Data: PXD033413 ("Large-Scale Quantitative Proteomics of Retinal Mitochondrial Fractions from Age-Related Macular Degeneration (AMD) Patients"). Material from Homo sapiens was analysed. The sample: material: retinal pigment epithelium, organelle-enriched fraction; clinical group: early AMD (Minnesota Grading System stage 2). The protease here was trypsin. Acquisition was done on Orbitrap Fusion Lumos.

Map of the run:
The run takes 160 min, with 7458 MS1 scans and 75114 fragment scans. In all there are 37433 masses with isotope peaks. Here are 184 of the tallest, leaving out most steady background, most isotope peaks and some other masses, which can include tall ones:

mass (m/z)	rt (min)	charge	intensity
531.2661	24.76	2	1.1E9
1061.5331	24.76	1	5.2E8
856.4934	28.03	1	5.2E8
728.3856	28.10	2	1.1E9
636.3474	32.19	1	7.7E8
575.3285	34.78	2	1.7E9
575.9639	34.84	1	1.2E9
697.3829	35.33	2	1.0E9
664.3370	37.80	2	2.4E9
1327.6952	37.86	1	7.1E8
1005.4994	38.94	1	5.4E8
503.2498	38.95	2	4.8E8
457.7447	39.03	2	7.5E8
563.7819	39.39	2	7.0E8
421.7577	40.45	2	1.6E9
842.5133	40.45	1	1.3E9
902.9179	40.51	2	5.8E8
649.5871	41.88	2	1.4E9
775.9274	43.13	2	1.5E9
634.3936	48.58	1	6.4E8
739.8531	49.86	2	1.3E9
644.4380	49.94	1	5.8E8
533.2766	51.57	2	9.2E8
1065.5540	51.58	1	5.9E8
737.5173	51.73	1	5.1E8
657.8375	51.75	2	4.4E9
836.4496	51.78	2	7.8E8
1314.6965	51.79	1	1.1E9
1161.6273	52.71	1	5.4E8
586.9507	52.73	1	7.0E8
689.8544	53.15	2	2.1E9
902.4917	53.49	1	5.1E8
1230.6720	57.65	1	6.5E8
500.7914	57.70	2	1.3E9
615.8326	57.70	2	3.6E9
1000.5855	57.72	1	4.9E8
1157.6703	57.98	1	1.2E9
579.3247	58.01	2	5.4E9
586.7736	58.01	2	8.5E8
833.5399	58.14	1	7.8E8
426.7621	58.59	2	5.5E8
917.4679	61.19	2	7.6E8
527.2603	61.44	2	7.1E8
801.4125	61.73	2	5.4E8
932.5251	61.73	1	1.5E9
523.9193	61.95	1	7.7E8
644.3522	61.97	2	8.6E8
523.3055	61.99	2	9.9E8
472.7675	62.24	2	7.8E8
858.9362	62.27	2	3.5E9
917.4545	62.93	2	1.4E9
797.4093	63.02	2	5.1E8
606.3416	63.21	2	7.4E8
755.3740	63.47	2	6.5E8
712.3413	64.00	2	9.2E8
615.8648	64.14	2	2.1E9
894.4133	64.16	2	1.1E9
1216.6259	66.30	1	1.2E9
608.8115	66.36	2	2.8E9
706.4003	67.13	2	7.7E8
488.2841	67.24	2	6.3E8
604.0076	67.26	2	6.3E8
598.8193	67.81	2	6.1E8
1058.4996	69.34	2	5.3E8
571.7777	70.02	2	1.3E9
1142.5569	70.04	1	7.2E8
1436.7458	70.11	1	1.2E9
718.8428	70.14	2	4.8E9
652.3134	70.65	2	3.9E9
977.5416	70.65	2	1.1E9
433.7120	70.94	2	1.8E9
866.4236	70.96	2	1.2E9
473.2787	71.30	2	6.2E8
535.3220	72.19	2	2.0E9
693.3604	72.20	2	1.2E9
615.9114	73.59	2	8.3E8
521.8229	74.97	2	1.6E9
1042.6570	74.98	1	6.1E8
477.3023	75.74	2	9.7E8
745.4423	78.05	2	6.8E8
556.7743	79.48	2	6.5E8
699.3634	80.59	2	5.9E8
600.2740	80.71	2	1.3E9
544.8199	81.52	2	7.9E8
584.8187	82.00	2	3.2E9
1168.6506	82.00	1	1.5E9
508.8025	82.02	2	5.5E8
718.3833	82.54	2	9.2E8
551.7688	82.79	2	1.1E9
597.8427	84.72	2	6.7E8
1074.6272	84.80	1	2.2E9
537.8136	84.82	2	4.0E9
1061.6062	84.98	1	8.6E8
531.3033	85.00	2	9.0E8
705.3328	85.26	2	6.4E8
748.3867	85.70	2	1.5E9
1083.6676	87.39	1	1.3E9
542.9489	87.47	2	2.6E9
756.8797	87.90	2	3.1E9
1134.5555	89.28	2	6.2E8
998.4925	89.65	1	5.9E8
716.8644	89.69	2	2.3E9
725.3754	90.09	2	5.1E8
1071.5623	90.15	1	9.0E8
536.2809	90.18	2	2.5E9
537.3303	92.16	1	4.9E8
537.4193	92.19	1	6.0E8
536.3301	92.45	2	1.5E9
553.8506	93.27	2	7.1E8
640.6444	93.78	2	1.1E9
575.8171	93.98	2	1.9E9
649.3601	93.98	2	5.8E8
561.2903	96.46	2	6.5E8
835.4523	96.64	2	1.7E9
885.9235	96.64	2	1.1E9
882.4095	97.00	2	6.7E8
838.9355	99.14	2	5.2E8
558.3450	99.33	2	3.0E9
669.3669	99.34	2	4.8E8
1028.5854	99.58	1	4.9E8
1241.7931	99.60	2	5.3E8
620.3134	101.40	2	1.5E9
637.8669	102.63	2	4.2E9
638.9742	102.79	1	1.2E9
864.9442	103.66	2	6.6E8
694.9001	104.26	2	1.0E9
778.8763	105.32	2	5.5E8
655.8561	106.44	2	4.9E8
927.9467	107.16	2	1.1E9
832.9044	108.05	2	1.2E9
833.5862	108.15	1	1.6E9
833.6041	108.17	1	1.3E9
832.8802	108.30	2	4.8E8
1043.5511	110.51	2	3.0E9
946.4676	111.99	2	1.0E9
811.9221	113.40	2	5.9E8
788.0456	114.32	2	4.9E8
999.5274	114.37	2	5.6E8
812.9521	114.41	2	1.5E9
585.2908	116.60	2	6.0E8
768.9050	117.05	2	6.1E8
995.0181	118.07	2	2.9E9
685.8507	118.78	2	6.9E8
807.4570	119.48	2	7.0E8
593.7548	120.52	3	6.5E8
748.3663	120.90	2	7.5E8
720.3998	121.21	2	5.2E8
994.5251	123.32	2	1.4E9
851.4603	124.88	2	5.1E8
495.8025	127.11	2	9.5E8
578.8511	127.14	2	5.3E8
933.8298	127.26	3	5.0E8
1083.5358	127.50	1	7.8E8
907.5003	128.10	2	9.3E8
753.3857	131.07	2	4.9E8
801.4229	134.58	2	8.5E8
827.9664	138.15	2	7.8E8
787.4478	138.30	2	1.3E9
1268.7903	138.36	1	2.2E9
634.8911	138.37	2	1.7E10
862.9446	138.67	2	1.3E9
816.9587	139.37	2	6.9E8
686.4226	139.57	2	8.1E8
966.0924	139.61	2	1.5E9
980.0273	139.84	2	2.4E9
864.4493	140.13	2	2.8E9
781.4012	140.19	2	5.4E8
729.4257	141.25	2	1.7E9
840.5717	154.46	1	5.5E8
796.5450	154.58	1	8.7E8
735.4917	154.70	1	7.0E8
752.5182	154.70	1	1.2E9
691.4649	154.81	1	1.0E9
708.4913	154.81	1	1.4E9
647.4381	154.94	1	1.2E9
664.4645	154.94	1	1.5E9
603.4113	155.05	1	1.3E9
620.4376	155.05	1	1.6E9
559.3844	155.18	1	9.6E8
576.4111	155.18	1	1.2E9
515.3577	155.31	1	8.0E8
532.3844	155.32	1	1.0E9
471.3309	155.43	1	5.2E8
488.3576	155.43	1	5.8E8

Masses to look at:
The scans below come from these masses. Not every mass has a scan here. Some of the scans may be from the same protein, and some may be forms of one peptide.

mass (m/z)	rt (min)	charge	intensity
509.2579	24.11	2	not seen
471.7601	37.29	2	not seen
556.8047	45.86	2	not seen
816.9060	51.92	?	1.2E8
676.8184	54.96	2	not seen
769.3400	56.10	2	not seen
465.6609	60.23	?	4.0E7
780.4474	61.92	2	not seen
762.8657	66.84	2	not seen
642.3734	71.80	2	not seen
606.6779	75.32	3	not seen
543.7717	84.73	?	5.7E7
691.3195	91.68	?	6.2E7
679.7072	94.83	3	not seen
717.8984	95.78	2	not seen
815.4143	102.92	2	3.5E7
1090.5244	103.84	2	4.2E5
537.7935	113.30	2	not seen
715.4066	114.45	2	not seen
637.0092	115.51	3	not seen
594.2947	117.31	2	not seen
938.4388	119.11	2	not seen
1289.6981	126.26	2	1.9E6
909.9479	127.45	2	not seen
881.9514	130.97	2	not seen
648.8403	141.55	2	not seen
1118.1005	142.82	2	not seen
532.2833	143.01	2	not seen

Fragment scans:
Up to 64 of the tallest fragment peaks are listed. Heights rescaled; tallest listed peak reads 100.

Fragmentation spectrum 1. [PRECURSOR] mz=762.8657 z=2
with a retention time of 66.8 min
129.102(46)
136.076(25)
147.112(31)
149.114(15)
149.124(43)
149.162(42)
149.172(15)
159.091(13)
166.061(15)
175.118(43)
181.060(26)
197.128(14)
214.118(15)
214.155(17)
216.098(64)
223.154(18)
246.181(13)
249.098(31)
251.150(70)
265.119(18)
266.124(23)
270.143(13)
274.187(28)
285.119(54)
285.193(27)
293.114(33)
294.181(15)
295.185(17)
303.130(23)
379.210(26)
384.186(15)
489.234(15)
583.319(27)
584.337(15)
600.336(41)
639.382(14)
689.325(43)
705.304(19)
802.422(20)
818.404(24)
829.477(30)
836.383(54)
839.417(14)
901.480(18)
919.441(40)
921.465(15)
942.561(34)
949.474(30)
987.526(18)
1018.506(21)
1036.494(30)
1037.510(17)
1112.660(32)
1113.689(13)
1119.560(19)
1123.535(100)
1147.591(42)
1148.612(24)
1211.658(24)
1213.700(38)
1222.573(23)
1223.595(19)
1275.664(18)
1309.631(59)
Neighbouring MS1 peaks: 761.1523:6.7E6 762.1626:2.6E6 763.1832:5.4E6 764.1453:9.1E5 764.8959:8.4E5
ID: SQSVSSLFGEDNVR
ID confidence: 0.99
Close rivals: none found
Protein: BRI3-binding protein (BRI3BP, Q8WY22)
Peak labels:
y(1)+	175.118
b(2)+	216.098
y(2)+	274.187
b(3)-H2O+	285.119
b(3)+	303.130
b(4)-H2O+	384.186
b(5)+	489.234
y(6)+	689.325
b(8)-H2O+	818.404
y(7)+	836.383
y(8)+	949.474
y(9)-H2O+	1018.506
y(9)+	1036.494
y(10)+	1123.535
y(12)+	1309.631

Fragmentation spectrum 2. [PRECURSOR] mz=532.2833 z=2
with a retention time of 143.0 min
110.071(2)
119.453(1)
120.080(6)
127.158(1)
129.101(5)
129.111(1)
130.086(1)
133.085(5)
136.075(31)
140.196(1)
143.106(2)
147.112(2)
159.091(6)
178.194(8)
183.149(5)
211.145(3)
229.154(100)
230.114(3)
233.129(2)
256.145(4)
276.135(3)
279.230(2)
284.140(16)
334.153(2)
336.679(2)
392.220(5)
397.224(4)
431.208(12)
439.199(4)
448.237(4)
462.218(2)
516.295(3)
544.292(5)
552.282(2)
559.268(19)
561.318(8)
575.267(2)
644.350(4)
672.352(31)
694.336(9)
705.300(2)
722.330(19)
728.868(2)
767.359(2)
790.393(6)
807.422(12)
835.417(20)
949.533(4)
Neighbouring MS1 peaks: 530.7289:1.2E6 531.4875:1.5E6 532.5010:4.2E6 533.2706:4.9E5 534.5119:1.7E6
ID: IPWFQYPI
ID confidence: 0.95
Close rivals: none found
Protein: Prohibitin-2 (PHB2, Q99623)
Peak labels:
imm(F)	120.080
imm(Y)	136.075
imm(W)	159.091
a(2)+	183.149
b(2)+	211.145
y(2)+	229.154
internal PW-CO	256.145
internal FQ	276.135
internal PW	284.140
y(3)+	392.220
b(3)+	397.224
internal PWF	431.208
internal FQY	439.199
internal WFQ	462.218
a(4)+	516.295
b(4)+	544.292
internal PWFQ	559.268
b(5)+	672.352
internal PWFQY	722.330
a(6)+	807.422
b(6)+	835.417

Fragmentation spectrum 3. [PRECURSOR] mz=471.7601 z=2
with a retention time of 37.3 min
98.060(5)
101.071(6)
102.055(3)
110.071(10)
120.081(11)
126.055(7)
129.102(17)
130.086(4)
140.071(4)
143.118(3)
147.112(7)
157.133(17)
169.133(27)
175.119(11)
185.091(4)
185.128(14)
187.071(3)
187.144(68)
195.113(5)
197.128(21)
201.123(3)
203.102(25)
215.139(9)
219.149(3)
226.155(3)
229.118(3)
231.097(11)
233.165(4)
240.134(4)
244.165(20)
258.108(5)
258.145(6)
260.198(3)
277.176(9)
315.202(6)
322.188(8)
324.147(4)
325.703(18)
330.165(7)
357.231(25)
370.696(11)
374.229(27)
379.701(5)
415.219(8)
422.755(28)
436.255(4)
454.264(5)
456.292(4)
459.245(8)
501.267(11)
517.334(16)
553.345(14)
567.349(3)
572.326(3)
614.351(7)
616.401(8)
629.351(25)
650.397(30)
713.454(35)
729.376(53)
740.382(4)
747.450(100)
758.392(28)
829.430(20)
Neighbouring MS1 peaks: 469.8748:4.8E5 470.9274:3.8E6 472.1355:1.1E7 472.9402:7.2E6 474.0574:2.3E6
ID: LAEGLHFR
ID confidence: 0.99
Close rivals: none found
Protein: Prohibitin-2 (PHB2, Q99623)
Peak labels:
imm(E)	102.055
imm(H)	110.071
imm(F)	120.081
a(2)+	157.133
y(1)+	175.119
b(2)+	185.128
internal AEG	258.108
y(2)+	322.188
y(6)-H2O++	370.696
y(6)++	379.701
y(7)++	415.219
y(3)+	459.245
y(4)+	572.326
y(5)+	629.351
y(6)-H2O+	740.382
y(6)+	758.392
y(7)+	829.430

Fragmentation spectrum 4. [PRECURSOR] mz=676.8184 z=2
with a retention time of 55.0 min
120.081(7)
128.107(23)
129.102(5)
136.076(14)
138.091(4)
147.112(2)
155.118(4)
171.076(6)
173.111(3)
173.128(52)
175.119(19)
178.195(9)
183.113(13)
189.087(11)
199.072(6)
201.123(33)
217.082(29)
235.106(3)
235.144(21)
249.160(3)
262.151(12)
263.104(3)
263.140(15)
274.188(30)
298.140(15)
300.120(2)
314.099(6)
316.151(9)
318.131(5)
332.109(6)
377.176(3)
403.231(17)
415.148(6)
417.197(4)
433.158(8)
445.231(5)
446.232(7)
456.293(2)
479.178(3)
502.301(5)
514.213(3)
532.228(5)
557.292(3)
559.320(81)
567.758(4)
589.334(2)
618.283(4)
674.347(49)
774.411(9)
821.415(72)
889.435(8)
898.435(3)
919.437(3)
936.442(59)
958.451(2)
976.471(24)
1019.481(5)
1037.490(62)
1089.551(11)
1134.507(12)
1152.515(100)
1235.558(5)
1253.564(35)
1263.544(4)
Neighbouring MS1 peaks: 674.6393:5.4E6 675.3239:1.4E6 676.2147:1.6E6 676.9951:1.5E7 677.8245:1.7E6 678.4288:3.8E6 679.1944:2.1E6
ID: VTDTDFDGVEVR
ID confidence: 0.99
Close rivals: none found
Protein: Neutral cholesterol ester hydrolase 1 (NCEH1, Q6PIU2)
Peak labels:
imm(F)	120.081
a(2)+	173.128
y(1)+	175.119
b(2)-H2O+	183.113
internal TD-CO	189.087
internal TD-H2O	199.072
b(2)+	201.123
internal TD	217.082
internal DF-CO	235.106
internal DF	263.104
y(2)+	274.188
b(3)-H2O+	298.140
internal TDT-H2O	300.120
internal DTD-H2O	314.099
b(3)+	316.151
internal TDT	318.131
internal DTD	332.109
y(3)+	403.231
b(4)+	417.197
internal TDTD	433.158
internal DTDF	479.178
y(4)+	502.301
b(5)-H2O+	514.213
b(5)+	532.228
y(5)+	559.320
y(10)-H2O++	567.758
y(11)-H2O++	618.283
y(6)+	674.347
y(7)+	821.415
y(8)+	936.442
y(9)-H2O+	1019.481
y(9)+	1037.490
y(10)-H2O+	1134.507
y(10)+	1152.515
y(11)-H2O+	1235.558
y(11)+	1253.564

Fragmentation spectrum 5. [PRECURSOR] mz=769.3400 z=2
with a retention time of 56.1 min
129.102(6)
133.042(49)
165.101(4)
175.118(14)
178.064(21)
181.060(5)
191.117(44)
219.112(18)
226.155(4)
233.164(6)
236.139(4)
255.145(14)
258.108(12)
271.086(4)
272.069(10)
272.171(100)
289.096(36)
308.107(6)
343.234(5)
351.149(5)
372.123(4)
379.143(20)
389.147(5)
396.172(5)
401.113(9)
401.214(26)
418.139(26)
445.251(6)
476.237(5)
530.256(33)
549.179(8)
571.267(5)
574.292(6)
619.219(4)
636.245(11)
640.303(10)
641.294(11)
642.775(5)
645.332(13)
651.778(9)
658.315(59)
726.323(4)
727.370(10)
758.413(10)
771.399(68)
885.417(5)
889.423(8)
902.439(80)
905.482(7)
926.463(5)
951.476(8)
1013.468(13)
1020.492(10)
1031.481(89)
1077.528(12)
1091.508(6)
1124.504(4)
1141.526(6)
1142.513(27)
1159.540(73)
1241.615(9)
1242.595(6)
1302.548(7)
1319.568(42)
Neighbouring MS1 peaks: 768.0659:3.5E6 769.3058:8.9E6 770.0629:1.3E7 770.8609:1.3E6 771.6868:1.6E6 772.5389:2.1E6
ID: AFC[+57.0215]QEMLQEEPR
ID confidence: 0.99
Close rivals: none found
Protein: Retinol dehydrogenase 14 (RDH14, Q9HBH5)
Peak labels:
imm(C(cam))	133.042
y(1)+	175.118
a(2)+	191.117
b(2)+	219.112
y(2)-NH3+	255.145
internal QE	258.108
y(2)+	272.171
internal C[+57.0215]Q	289.096
internal FC[+57.0215]	308.107
a(3)+	351.149
b(3)+	379.143
internal QEM	389.147
y(3)+	401.214
internal C[+57.0215]QE	418.139
y(4)+	530.256
internal C[+57.0215]QEM	549.179
y(9)-H2O++	571.267
b(5)-NH3+	619.219
b(5)+	636.245
y(5)-H2O+	640.303
y(5)-NH3+	641.294
y(10)-NH3++	651.778
y(5)+	658.315
y(6)+	771.399
y(7)-NH3+	885.417
y(7)+	902.439
y(8)-H2O+	1013.468
y(8)+	1031.481
y(9)-H2O+	1141.526
y(9)-NH3+	1142.513
y(9)+	1159.540
y(10)-NH3+	1302.548
y(10)+	1319.568

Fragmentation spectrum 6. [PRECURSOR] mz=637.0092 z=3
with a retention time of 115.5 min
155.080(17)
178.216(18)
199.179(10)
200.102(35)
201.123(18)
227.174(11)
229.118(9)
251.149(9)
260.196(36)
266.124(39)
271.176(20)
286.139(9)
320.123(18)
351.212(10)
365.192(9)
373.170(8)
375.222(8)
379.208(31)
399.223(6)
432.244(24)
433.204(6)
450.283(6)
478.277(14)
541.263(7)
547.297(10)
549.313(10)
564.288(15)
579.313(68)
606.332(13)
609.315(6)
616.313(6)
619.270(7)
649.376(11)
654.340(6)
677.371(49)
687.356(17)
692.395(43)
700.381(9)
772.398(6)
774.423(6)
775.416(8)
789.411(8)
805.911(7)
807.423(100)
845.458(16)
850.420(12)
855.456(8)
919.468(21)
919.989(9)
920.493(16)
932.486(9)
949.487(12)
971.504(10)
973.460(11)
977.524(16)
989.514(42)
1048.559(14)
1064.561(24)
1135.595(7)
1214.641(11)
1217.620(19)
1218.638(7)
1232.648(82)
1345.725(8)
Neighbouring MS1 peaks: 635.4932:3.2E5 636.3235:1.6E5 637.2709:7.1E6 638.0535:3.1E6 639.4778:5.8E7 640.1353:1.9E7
ID: AGAVGAHLPASGLDIFGDLK
ID confidence: 0.99
Close rivals: none found
Protein: Signal peptidase complex catalytic subunit SEC11C (SEC11C, Q9BY50)
Peak labels:
b(3)+	200.102
internal LD-CO	201.123
internal LD	229.118
internal HL	251.149
y(2)+	260.196
internal GAH	266.124
internal GLD	286.139
internal FGD	320.123
internal VGAH	365.192
internal SGLD	373.170
y(3)+	375.222
internal GAHL	379.208
internal GLDI	399.223
y(4)+	432.244
internal DIFG	433.204
internal PASGLD	541.263
b(7)+	564.288
y(5)+	579.313
b(14)++	609.315
a(8)+	649.376
b(8)+	677.371
y(6)+	692.395
b(9)+	774.423
y(7)-H2O+	789.411
y(7)+	807.423
b(10)+	845.458
y(17)++	855.456
b(11)+	932.486
b(12)-H2O+	971.504
y(9)+	977.524
b(12)+	989.514
y(10)+	1064.561
y(11)+	1135.595
y(12)-H2O+	1214.641
b(14)+	1217.620
y(12)+	1232.648
y(13)+	1345.725
Likely co-fragmented peptide: LLVVYPWTQR, charge 2, m/z 637.86; its peaks: b(2)+ 227.174, y(5)+ 687.356, y(6)+ 850.420, y(7)+ 949.487, y(8)+ 1048.559

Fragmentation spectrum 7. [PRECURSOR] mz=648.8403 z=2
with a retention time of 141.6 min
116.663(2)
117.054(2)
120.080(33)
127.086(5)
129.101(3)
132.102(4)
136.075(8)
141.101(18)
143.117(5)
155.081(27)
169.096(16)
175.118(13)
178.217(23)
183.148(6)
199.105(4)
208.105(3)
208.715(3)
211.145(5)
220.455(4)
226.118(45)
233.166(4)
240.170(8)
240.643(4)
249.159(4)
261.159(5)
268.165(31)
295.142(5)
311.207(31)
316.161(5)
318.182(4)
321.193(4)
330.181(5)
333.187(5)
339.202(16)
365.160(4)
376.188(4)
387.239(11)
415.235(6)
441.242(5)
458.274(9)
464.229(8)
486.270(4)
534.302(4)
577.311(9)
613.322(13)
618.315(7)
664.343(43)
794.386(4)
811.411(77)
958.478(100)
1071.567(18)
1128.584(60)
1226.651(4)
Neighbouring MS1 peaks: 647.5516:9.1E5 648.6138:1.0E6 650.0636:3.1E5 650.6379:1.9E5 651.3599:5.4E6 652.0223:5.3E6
ID: APGLFFSLMASR
ID confidence: 0.99
Close rivals: none found
Protein: Dehydrogenase/reductase SDR family member 7B (DHRS7B, Q6IAN0)
Peak labels:
imm(F)	120.080
internal PG-CO	127.086
a(2)+	141.101
internal PG	155.081
b(2)+	169.096
y(1)+	175.118
b(3)-H2O+	208.105
b(3)+	226.118
internal LF-CO	233.166
internal LF	261.159
internal PGL	268.165
internal FF	295.142
a(4)+	311.207
y(3)-NH3+	316.161
internal GLF	318.182
b(4)-H2O+	321.193
y(3)+	333.187
b(4)+	339.202
internal PGLF	415.235
a(5)+	458.274
y(4)+	464.229
b(5)+	486.270
y(5)+	577.311
y(11)++	613.322
y(6)+	664.343
y(7)-NH3+	794.386
y(7)+	811.411
y(8)+	958.478
y(9)+	1071.567
y(10)+	1128.584

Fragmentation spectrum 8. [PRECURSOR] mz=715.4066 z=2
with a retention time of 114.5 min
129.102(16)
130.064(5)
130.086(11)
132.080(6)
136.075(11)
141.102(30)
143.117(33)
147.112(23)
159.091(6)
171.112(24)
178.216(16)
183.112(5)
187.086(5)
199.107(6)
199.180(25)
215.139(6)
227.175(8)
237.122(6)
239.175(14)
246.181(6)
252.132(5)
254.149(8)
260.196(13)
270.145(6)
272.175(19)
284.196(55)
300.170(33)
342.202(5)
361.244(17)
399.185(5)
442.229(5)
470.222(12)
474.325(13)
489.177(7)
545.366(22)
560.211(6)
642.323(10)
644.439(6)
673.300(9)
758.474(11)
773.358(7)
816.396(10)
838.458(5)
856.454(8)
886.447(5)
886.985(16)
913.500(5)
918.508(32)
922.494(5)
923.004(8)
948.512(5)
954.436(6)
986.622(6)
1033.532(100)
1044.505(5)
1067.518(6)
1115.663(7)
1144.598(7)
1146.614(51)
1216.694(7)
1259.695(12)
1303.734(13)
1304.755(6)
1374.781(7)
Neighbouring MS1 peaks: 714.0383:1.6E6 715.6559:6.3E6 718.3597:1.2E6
ID: GLLLDC[+57.0215]NVALTLK
ID confidence: 0.99
Close rivals: none found
Protein: ELMO domain-containing protein 2 (ELMOD2, Q8IZ81)
Peak labels:
y(1)-H2O+	129.102
y(1)-NH3+	130.086
a(2)+	143.117
y(1)+	147.112
b(2)+	171.112
internal LL-CO	199.180
internal LT	215.139
internal LL	227.175
y(2)+	260.196
b(3)+	284.196
internal LLD	342.202
y(3)+	361.244
y(4)+	474.325
internal DC[+57.0215]NV	489.177
y(5)+	545.366
y(6)+	644.439
y(7)+	758.474
y(8)+	918.508
y(9)+	1033.532
y(10)+	1146.614
y(11)+	1259.695

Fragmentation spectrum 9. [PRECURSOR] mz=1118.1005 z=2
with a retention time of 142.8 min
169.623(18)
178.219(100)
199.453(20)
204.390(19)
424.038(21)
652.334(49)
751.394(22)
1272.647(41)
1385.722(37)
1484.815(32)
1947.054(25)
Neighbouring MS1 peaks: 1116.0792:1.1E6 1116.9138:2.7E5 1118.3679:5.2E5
ID: [-17.0265]-QLAENLVVIGGTSMLPGFLHR
ID confidence: 0.60
Close rivals: none found
Protein: Actin-related protein 10 (ACTR10, Q9NZ32), if the peptide is right
Peak labels:
b(6)+	652.334
b(7)+	751.394
y(12)+	1272.647
y(13)+	1385.722
y(14)+	1484.815

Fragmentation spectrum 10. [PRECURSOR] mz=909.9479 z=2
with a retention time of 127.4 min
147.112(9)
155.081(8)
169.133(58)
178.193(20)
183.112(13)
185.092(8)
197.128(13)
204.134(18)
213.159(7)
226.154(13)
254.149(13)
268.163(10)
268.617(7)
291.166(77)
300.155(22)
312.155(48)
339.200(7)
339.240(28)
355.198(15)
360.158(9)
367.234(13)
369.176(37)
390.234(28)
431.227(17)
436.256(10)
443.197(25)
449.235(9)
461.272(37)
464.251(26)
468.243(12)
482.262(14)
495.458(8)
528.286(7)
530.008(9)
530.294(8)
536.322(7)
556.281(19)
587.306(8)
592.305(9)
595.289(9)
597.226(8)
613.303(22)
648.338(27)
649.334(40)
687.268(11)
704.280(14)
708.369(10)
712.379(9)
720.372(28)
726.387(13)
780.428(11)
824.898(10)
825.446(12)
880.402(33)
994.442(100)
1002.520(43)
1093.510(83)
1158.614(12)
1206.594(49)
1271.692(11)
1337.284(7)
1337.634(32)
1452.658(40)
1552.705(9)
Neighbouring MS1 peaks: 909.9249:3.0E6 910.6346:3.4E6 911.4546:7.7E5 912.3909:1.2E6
ID: LGPVDMLVNC[+57.0215]AGMAVSGK
ID confidence: 0.99
Close rivals: none found
Protein: 3-ketodihydrosphingosine reductase (KDSR, Q06136)
Peak labels:
y(1)+	147.112
internal GP	155.081
internal PV-CO	169.133
internal PV	197.128
y(2)+	204.134
internal LV	213.159
internal GPV	254.149
b(3)+	268.163
y(3)+	291.166
internal PVD	312.155
a(4)+	339.240
internal DML	360.158
b(4)+	367.234
internal GPVD	369.176
y(4)+	390.234
internal PVDM	443.197
y(5)+	461.272
b(5)-H2O+	464.251
b(5)+	482.262
internal PVDML	556.281
y(6)+	592.305
b(6)-H2O+	595.289
b(6)+	613.303
y(7)+	649.334
b(7)-H2O+	708.369
y(8)+	720.372
b(7)+	726.387
y(16)++	824.898
b(8)+	825.446
y(9)+	880.402
y(10)+	994.442
y(11)+	1093.510
y(12)+	1206.594
y(13)+	1337.634
y(14)+	1452.658

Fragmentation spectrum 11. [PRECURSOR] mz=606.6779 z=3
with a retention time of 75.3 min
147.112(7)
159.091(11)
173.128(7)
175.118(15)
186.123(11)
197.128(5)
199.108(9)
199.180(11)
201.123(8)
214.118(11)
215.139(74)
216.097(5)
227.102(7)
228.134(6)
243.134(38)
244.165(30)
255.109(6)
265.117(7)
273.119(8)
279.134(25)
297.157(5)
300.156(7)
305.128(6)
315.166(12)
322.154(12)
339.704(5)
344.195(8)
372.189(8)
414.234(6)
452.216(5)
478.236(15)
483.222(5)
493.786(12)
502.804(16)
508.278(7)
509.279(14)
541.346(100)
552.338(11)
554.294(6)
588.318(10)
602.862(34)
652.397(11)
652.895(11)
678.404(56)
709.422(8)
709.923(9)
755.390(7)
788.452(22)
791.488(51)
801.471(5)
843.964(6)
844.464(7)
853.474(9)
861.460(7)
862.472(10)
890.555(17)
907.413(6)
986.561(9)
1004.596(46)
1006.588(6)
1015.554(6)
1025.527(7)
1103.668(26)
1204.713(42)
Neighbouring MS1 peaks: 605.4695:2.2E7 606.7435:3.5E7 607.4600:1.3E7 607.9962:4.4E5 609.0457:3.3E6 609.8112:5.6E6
ID: LEGTNVTVNVLHPGIVR
ID confidence: 0.99
Close rivals: none found
Protein: Retinol dehydrogenase 14 (RDH14, Q9HBH5)
Peak labels:
internal VT-CO	173.128
y(1)+	175.118
internal NV-CO	186.123
internal VT	201.123
internal NV	214.118
a(2)+	215.139
internal TN	216.097
b(2)+	243.134
internal GTN-H2O	255.109
internal GTN	273.119
internal TNV-H2O	297.157
b(3)+	300.156
internal TNV	315.166
y(6)++	339.704
internal GTNV	372.189
internal NVTV	414.234
y(9)++	502.804
y(5)+	541.346
y(10)++	552.338
y(11)++	602.862
y(12)++	652.397
y(12)++ 13C	652.895
y(6)+	678.404
y(13)++	709.422
y(13)++ 13C	709.923
y(15)++	788.452
y(7)+	791.488
y(16)-H2O++	843.964
y(16)-NH3++	844.464
y(8)+	890.555
y(9)+	1004.596
y(10)+	1103.668
y(11)+	1204.713

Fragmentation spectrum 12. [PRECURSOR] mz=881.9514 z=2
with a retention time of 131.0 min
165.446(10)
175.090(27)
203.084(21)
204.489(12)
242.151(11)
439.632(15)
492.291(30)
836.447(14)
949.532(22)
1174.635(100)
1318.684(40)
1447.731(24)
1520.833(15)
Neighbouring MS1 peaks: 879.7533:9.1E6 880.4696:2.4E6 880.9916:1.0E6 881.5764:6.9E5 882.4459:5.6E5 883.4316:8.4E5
ID: AMLEGSPQLNMVGLFR
ID confidence: 0.90
Close rivals: none found
Protein: Mitochondrial adenyl nucleotide antiporter SLC25A24 (SLC25A24, Q6NUK1)
Peak labels:
a(2)+	175.090
b(2)+	203.084
y(4)+	492.291
y(7)+	836.447
y(8)+	949.532
y(10)+	1174.635
y(12)+	1318.684
y(13)+	1447.731

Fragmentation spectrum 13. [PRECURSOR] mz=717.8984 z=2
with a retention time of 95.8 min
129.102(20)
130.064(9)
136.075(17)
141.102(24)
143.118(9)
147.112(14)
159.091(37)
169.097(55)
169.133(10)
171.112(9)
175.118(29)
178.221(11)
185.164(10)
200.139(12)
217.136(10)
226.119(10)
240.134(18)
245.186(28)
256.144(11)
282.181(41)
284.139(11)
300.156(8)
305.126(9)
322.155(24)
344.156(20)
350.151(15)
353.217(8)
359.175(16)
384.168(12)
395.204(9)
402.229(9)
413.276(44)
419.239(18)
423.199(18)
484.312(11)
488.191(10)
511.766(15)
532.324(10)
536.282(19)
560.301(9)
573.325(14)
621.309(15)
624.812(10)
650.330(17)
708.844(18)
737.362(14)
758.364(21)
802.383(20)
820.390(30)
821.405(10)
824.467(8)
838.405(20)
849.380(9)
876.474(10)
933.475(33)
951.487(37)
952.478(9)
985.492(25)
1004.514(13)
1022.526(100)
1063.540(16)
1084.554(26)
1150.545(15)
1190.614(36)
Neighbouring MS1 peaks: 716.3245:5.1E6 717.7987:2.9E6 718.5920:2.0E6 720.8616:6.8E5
ID: AVDHINSTIAPALI
ID confidence: 0.99
Close rivals: none found
Protein: Gamma-enolase (ENO2, P09104)
Peak labels:
a(2)+	143.118
b(2)+	171.112
internal APA	240.134
y(2)+	245.186
internal IAP	282.181
internal IAPA	353.217
a(4)+	395.204
y(4)+	413.276
b(4)+	423.199
y(5)+	484.312
b(10)++	511.766
b(5)+	536.282
b(6)+	650.330
b(7)+	737.362
b(8)-H2O+	820.390
b(8)+	838.405
b(9)-H2O+	933.475
b(9)+	951.487
b(10)-H2O+	1004.514
b(10)+	1022.526
b(12)+	1190.614

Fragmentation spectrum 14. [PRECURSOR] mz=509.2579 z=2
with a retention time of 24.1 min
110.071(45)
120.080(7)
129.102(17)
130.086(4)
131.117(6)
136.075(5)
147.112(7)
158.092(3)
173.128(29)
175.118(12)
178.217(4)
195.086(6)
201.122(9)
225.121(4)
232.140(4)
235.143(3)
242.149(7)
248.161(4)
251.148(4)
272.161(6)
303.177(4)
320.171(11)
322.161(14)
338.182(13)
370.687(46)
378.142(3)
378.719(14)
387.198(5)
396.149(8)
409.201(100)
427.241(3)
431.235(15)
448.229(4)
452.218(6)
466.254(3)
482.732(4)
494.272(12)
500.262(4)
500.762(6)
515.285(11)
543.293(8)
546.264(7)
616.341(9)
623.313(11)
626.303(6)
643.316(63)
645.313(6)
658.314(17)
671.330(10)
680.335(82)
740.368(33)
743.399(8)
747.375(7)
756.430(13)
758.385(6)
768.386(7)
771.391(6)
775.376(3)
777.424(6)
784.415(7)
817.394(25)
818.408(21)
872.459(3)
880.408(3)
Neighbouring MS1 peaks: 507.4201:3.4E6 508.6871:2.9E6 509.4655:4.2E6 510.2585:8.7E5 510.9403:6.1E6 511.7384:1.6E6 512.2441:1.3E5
ID: SLHGEYVGR
ID confidence: 0.99
Close rivals: none found
Protein: Sodium-driven chloride bicarbonate exchanger (SLC4A10, Q6U841)
Peak labels:
imm(H)	110.071
imm(Y)	136.075
y(1)-NH3+	158.092
a(2)+	173.128
y(1)+	175.118
internal HG	195.086
b(2)+	201.122
y(2)+	232.140
internal LH	251.148
b(3)-H2O+	320.171
b(3)+	338.182
y(7)++	409.201
y(4)+	494.272
y(5)+	623.313
y(6)+	680.335
y(7)+	817.394

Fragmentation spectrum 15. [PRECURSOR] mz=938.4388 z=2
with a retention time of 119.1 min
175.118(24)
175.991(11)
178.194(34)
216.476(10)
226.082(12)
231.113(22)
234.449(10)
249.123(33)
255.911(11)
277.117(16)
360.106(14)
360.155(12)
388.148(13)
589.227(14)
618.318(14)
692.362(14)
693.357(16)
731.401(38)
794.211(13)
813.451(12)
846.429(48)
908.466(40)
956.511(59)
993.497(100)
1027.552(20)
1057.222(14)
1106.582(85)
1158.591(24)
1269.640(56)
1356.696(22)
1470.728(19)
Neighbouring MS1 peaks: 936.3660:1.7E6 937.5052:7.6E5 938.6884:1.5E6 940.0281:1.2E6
ID: EFENSYIFDINTIDR
ID confidence: 0.99
Close rivals: none found
Protein: GRB2-associated-binding protein 1 (GAB1, Q13480)
Peak labels:
y(1)+	175.118
a(2)+	249.123
b(2)+	277.117
b(3)-H2O+	388.148
b(5)-H2O+	589.227
y(5)+	618.318
y(6)+	731.401
y(7)+	846.429
y(8)+	993.497
y(9)+	1106.582
y(10)+	1269.640
y(12)+	1470.728

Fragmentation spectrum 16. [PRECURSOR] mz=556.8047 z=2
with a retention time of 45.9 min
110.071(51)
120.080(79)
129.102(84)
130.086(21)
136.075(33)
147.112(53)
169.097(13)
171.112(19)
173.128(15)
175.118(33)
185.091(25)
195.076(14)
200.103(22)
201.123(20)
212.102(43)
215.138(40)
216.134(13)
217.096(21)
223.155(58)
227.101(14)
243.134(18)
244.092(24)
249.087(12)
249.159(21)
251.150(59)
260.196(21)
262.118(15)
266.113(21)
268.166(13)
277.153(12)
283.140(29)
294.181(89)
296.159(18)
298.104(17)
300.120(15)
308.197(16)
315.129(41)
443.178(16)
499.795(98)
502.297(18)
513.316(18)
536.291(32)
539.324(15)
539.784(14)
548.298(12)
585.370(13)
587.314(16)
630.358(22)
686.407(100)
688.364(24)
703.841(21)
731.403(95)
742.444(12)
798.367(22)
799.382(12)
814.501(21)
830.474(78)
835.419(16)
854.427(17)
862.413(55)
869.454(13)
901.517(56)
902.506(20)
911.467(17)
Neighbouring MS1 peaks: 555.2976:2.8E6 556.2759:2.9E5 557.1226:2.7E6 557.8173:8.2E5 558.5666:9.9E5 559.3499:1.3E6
ID: NPAVTQLVDR
ID confidence: 0.99
Close rivals: none found
Protein: Carboxypeptidase D (CPD, O75976)
Peak labels:
y(1)+	175.118
b(2)-NH3+	195.076
b(2)+	212.102
b(3)-NH3+	266.113
internal PAV	268.166
b(3)+	283.140
y(4)+	502.297
precursor-NH3++	548.298
y(5)+	630.358
y(6)+	731.403
y(7)+	830.474
y(8)+	901.517

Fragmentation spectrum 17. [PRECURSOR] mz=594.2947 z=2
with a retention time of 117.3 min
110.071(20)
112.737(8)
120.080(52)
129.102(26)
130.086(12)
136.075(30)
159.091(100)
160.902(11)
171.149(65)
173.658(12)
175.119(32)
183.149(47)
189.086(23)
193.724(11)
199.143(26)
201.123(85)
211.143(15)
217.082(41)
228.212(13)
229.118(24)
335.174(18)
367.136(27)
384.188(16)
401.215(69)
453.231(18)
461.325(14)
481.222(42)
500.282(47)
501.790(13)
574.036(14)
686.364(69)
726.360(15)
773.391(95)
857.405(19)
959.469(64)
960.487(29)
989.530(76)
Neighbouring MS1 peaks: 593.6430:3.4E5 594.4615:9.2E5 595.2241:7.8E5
ID: DIWSWVPER
ID confidence: 0.99
Close rivals: none found
Protein: TBC1 domain family member 24 (TBC1D24, Q9ULP9)
Peak labels:
imm(W)	159.091
y(1)+	175.119
a(2)+	201.123
b(2)+	229.118
y(5)-NH3++	335.174
y(3)-NH3+	384.188
y(3)+	401.215
y(4)+	500.282
y(5)+	686.364
y(6)+	773.391
y(7)+	959.469

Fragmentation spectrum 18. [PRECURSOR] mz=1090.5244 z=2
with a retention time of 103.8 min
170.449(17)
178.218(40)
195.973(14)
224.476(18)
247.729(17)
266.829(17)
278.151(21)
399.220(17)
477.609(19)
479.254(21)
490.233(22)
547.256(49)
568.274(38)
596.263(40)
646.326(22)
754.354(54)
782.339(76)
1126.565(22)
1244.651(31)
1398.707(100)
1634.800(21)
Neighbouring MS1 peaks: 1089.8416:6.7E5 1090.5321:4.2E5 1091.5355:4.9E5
ID: IETDHWPGPPSFAVVGPDMK
ID confidence: 0.90
Close rivals: none found
Protein: Actin-binding LIM protein 1 (ABLIM1, O14639)
Peak labels:
y(2)+	278.151
y(4)+	490.233
y(5)+	547.256
a(5)+	568.274
b(5)+	596.263
y(6)+	646.326
a(6)+	754.354
b(6)+	782.339
y(12)+	1244.651
y(14)+	1398.707

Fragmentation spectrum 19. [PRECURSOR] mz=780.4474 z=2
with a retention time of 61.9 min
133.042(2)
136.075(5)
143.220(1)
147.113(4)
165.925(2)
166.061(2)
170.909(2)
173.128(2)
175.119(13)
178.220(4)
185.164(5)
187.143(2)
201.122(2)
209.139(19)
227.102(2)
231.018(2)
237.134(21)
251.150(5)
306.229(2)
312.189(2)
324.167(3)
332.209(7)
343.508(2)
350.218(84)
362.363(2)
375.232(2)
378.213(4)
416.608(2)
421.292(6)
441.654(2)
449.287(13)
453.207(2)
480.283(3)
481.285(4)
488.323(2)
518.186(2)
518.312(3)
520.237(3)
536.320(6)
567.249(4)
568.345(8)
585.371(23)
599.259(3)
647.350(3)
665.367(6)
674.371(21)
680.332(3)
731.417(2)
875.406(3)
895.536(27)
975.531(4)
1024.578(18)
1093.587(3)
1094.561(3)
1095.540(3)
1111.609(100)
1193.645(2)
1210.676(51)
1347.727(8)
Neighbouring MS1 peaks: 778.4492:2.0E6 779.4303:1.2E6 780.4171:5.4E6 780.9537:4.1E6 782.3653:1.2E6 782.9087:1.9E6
ID: VLHVSENPVPLTVR
ID confidence: 0.99
Close rivals: none found
Protein: Leucine-rich repeat-containing protein 47 (LRRC47, Q8N1G4)
Peak labels:
internal TV-CO	173.128
y(1)+	175.119
a(2)+	185.164
internal TV	201.122
internal HV-CO	209.139
internal HV	237.134
internal LH	251.150
internal PLT	312.189
internal HVS	324.167
b(3)-H2O+	332.209
b(3)+	350.218
y(3)+	375.232
a(4)+	421.292
b(4)+	449.287
internal HVSE	453.207
y(4)+	488.323
b(5)-H2O+	518.312
b(5)+	536.320
y(5)-NH3+	568.345
y(5)+	585.371
b(6)-H2O+	647.350
b(6)+	665.367
y(12)++	674.371
y(8)+	895.536
b(9)+	975.531
y(9)+	1024.578
y(10)+	1111.609
y(11)-NH3+	1193.645
y(11)+	1210.676
y(12)+	1347.727

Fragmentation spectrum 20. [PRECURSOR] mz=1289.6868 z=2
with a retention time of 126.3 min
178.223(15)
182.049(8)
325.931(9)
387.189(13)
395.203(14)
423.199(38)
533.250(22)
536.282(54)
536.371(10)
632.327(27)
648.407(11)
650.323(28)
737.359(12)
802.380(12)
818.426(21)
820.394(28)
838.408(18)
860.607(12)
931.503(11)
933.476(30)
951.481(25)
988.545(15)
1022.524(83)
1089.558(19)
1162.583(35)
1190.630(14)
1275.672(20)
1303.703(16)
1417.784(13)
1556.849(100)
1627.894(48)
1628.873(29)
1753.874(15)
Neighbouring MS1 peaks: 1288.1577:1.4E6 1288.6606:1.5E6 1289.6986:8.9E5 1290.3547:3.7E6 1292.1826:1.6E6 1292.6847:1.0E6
Relative to scan 13, the neutral mass is about 1143.58 Da heavier. Shared peaks include that scan's b(4)+, b(5)+, b(6)+, b(7)+, b(8)+, b(9)+, b(10)+ and b(12)+. Moved by the same mass: that scan's y(4)+ to 1556.849 (y(15)+ here), y(5)+ to 1627.894 (y(16)+ here).
ID: AVDHINSTIAPALISSGLSVVEQEK
ID confidence: 0.99
Close rivals: none found
Protein: Gamma-enolase (ENO2, P09104)
Peak labels:
y(3)-NH3+	387.189
a(4)+	395.203
b(4)+	423.199
y(4)+	533.250
b(5)+	536.282
y(5)+	632.327
b(6)+	650.323
b(7)+	737.359
y(7)+	818.426
b(8)-H2O+	820.394
b(8)+	838.408
y(8)+	931.503
b(9)-H2O+	933.476
b(9)+	951.481
y(9)+	988.545
b(10)+	1022.524
y(11)+	1162.583
b(12)+	1190.630
y(12)+	1275.672
b(13)+	1303.703
y(15)+	1556.849
y(16)+	1627.894

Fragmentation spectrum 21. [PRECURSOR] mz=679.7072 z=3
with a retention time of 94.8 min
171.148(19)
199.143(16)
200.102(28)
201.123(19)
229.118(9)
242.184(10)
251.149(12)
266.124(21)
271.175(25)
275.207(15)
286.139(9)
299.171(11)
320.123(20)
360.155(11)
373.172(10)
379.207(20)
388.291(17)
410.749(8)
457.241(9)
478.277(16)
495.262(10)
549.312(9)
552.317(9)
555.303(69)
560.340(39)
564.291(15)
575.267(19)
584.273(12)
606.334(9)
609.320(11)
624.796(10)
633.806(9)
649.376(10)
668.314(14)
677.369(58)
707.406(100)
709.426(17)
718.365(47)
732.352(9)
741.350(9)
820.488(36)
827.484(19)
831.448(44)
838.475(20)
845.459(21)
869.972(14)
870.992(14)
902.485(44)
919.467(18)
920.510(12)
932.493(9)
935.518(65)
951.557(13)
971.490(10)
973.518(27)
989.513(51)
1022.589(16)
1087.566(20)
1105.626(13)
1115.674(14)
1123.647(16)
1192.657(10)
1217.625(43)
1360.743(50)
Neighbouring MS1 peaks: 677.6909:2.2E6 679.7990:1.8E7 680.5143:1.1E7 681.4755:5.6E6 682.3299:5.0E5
Compared with scan 6, the neutral mass is about 128.09 Da heavier. Shared peaks include scan 6's b(3)+, b(7)+, b(8)+, b(10)+, b(11)+, b(12)+, b(14)+ and b(14)++. Moved by the same mass: that scan's y(2)+ to 388.291 (y(3)+ here), y(4)+ to 560.340 (y(5)+ here), y(5)+ to 707.406 (y(6)+ here), y(6)+ to 820.488 (y(7)+ here), y(7)+ to 935.518 (y(8)+ here).
ID: AGAVGAHLPASGLDIFGDLKK
ID confidence: 0.99
Close rivals: none found
Protein: Signal peptidase complex catalytic subunit SEC11C (SEC11C, Q9BY50)
Peak labels:
b(3)+	200.102
internal LD-CO	201.123
internal LD	229.118
internal LK	242.184
internal HL	251.149
internal GAH	266.124
a(4)+	271.175
y(2)+	275.207
internal GLD	286.139
b(4)+	299.171
internal FGD	320.123
internal SGLD	373.172
internal GAHL	379.207
y(3)+	388.291
y(7)++	410.749
b(12)++	495.262
y(5)+	560.340
b(7)+	564.291
b(14)++	609.320
a(8)+	649.376
b(8)+	677.369
y(6)+	707.406
y(7)+	820.488
b(10)+	845.459
y(17)++	869.972
b(11)+	932.493
y(8)+	935.518
b(12)+	989.513
y(10)+	1105.626
y(11)+	1192.657
b(14)+	1217.625
y(13)+	1360.743

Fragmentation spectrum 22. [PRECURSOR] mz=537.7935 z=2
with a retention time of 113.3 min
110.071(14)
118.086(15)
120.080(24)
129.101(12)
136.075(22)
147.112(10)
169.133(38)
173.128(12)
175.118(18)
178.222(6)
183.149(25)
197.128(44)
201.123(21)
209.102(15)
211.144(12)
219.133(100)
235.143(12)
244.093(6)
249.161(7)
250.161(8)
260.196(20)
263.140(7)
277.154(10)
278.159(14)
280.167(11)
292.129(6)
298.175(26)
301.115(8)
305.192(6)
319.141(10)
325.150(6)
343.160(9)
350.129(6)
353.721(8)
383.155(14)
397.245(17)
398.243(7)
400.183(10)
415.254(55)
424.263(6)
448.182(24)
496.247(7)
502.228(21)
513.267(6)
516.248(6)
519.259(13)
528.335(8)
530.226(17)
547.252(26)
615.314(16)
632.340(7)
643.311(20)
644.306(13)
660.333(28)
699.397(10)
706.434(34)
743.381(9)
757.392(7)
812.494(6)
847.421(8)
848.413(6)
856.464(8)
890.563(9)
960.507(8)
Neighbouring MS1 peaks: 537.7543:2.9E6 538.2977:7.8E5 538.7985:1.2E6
ID: FGNEVIPVTV
ID confidence: 0.99
Close rivals: none found
Protein: Acetyl-CoA acetyltransferase, mitochondrial (ACAT1, P24752)
Peak labels:
y(1)+	118.086
imm(F)	120.080
y(2)-H2O+	201.123
y(2)+	219.133
internal PVT-H2O	280.167
internal PVT	298.175
internal GNE	301.115
b(3)+	319.141
internal NEV-H2O	325.150
internal NEV	343.160
y(4)-H2O+	397.245
internal GNEV	400.183
y(4)+	415.254
b(4)+	448.182
a(5)+	519.259
y(5)+	528.335
b(5)-NH3+	530.226
b(5)+	547.252
a(6)+	632.340
b(6)-NH3+	643.311
b(6)+	660.333
b(7)+	757.392
b(8)+	856.464

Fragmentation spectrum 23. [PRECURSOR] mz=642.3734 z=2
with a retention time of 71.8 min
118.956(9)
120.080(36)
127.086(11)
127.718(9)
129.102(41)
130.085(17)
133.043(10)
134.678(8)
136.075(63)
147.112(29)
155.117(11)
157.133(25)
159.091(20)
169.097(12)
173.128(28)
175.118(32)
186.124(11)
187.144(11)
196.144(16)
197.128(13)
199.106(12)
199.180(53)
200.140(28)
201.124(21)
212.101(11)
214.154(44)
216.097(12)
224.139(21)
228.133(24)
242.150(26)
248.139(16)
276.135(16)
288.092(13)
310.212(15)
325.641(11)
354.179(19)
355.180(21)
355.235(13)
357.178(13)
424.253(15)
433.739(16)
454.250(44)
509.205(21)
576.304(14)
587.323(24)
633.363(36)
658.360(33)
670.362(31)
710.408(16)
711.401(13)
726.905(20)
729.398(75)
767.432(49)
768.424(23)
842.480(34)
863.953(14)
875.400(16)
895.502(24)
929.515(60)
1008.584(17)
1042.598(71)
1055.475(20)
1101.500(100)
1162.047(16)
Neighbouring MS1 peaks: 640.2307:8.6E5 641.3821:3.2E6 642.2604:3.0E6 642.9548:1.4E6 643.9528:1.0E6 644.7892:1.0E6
ID: QLLSLAANGIQR
ID confidence: 0.99
Close rivals: none found
Protein: Nucleoporin p58/p45 (NUP58, Q9BVL2)
Peak labels:
y(1)+	175.118
a(2)+	214.154
b(2)-H2O+	224.139
b(2)+	242.150
b(3)+	355.235
b(4)-H2O+	424.253
y(5)+	587.323
precursor-H2O++	633.363
y(6)+	658.360
y(7)+	729.398
y(8)+	842.480
y(9)+	929.515
y(10)+	1042.598

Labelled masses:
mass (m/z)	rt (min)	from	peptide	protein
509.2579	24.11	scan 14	SLHGEYVGR	SLC4A10
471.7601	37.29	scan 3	LAEGLHFR	PHB2
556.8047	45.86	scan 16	NPAVTQLVDR	CPD
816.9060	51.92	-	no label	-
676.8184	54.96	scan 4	VTDTDFDGVEVR	NCEH1
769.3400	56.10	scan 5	AFC[+57.0215]QEMLQEEPR	RDH14
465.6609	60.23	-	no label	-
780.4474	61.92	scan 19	VLHVSENPVPLTVR	LRRC47
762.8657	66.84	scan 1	SQSVSSLFGEDNVR	BRI3BP
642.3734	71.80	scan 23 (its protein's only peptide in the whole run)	QLLSLAANGIQR	NUP58 (rests on one peptide)
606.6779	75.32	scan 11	LEGTNVTVNVLHPGIVR	RDH14
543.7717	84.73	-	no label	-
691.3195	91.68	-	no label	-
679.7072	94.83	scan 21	AGAVGAHLPASGLDIFGDLKK	SEC11C
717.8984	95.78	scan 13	AVDHINSTIAPALI	ENO2
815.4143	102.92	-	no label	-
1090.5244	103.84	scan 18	IETDHWPGPPSFAVVGPDMK	ABLIM1
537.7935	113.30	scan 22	FGNEVIPVTV	ACAT1
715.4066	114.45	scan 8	GLLLDC[+57.0215]NVALTLK	ELMOD2
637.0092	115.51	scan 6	AGAVGAHLPASGLDIFGDLK	SEC11C
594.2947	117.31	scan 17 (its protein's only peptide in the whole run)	DIWSWVPER	TBC1D24 (rests on one peptide)
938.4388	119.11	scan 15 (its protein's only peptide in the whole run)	EFENSYIFDINTIDR	GAB1 (rests on one peptide)
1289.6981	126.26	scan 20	AVDHINSTIAPALISSGLSVVEQEK	ENO2
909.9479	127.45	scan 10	LGPVDMLVNC[+57.0215]AGMAVSGK	KDSR
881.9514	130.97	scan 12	AMLEGSPQLNMVGLFR	SLC25A24
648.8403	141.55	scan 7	APGLFFSLMASR	DHRS7B
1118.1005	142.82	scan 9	[-17.0265]-QLAENLVVIGGTSMLPGFLHR (uncertain)	ACTR10, if the peptide is right
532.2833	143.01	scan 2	IPWFQYPI	PHB2

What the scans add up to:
- Scans 2 and 3: 2 peptides of Prohibitin-2 (PHB2, Q99623). These scans cover residues 64-79 of its 299 residues.
- Scans 5 and 11: 2 peptides of Retinol dehydrogenase 14 (RDH14, Q9HBH5). These scans cover residues 124-135 and 235-251 of its 336 residues.
- Scans 6 and 21: 2 peptides of Signal peptidase complex catalytic subunit SEC11C (SEC11C, Q9BY50). These scans cover residues 4-24 of its 192 residues.
- Scans 13 and 20: 2 peptides of Gamma-enolase (ENO2, P09104). These scans cover residues 65-89 of its 434 residues.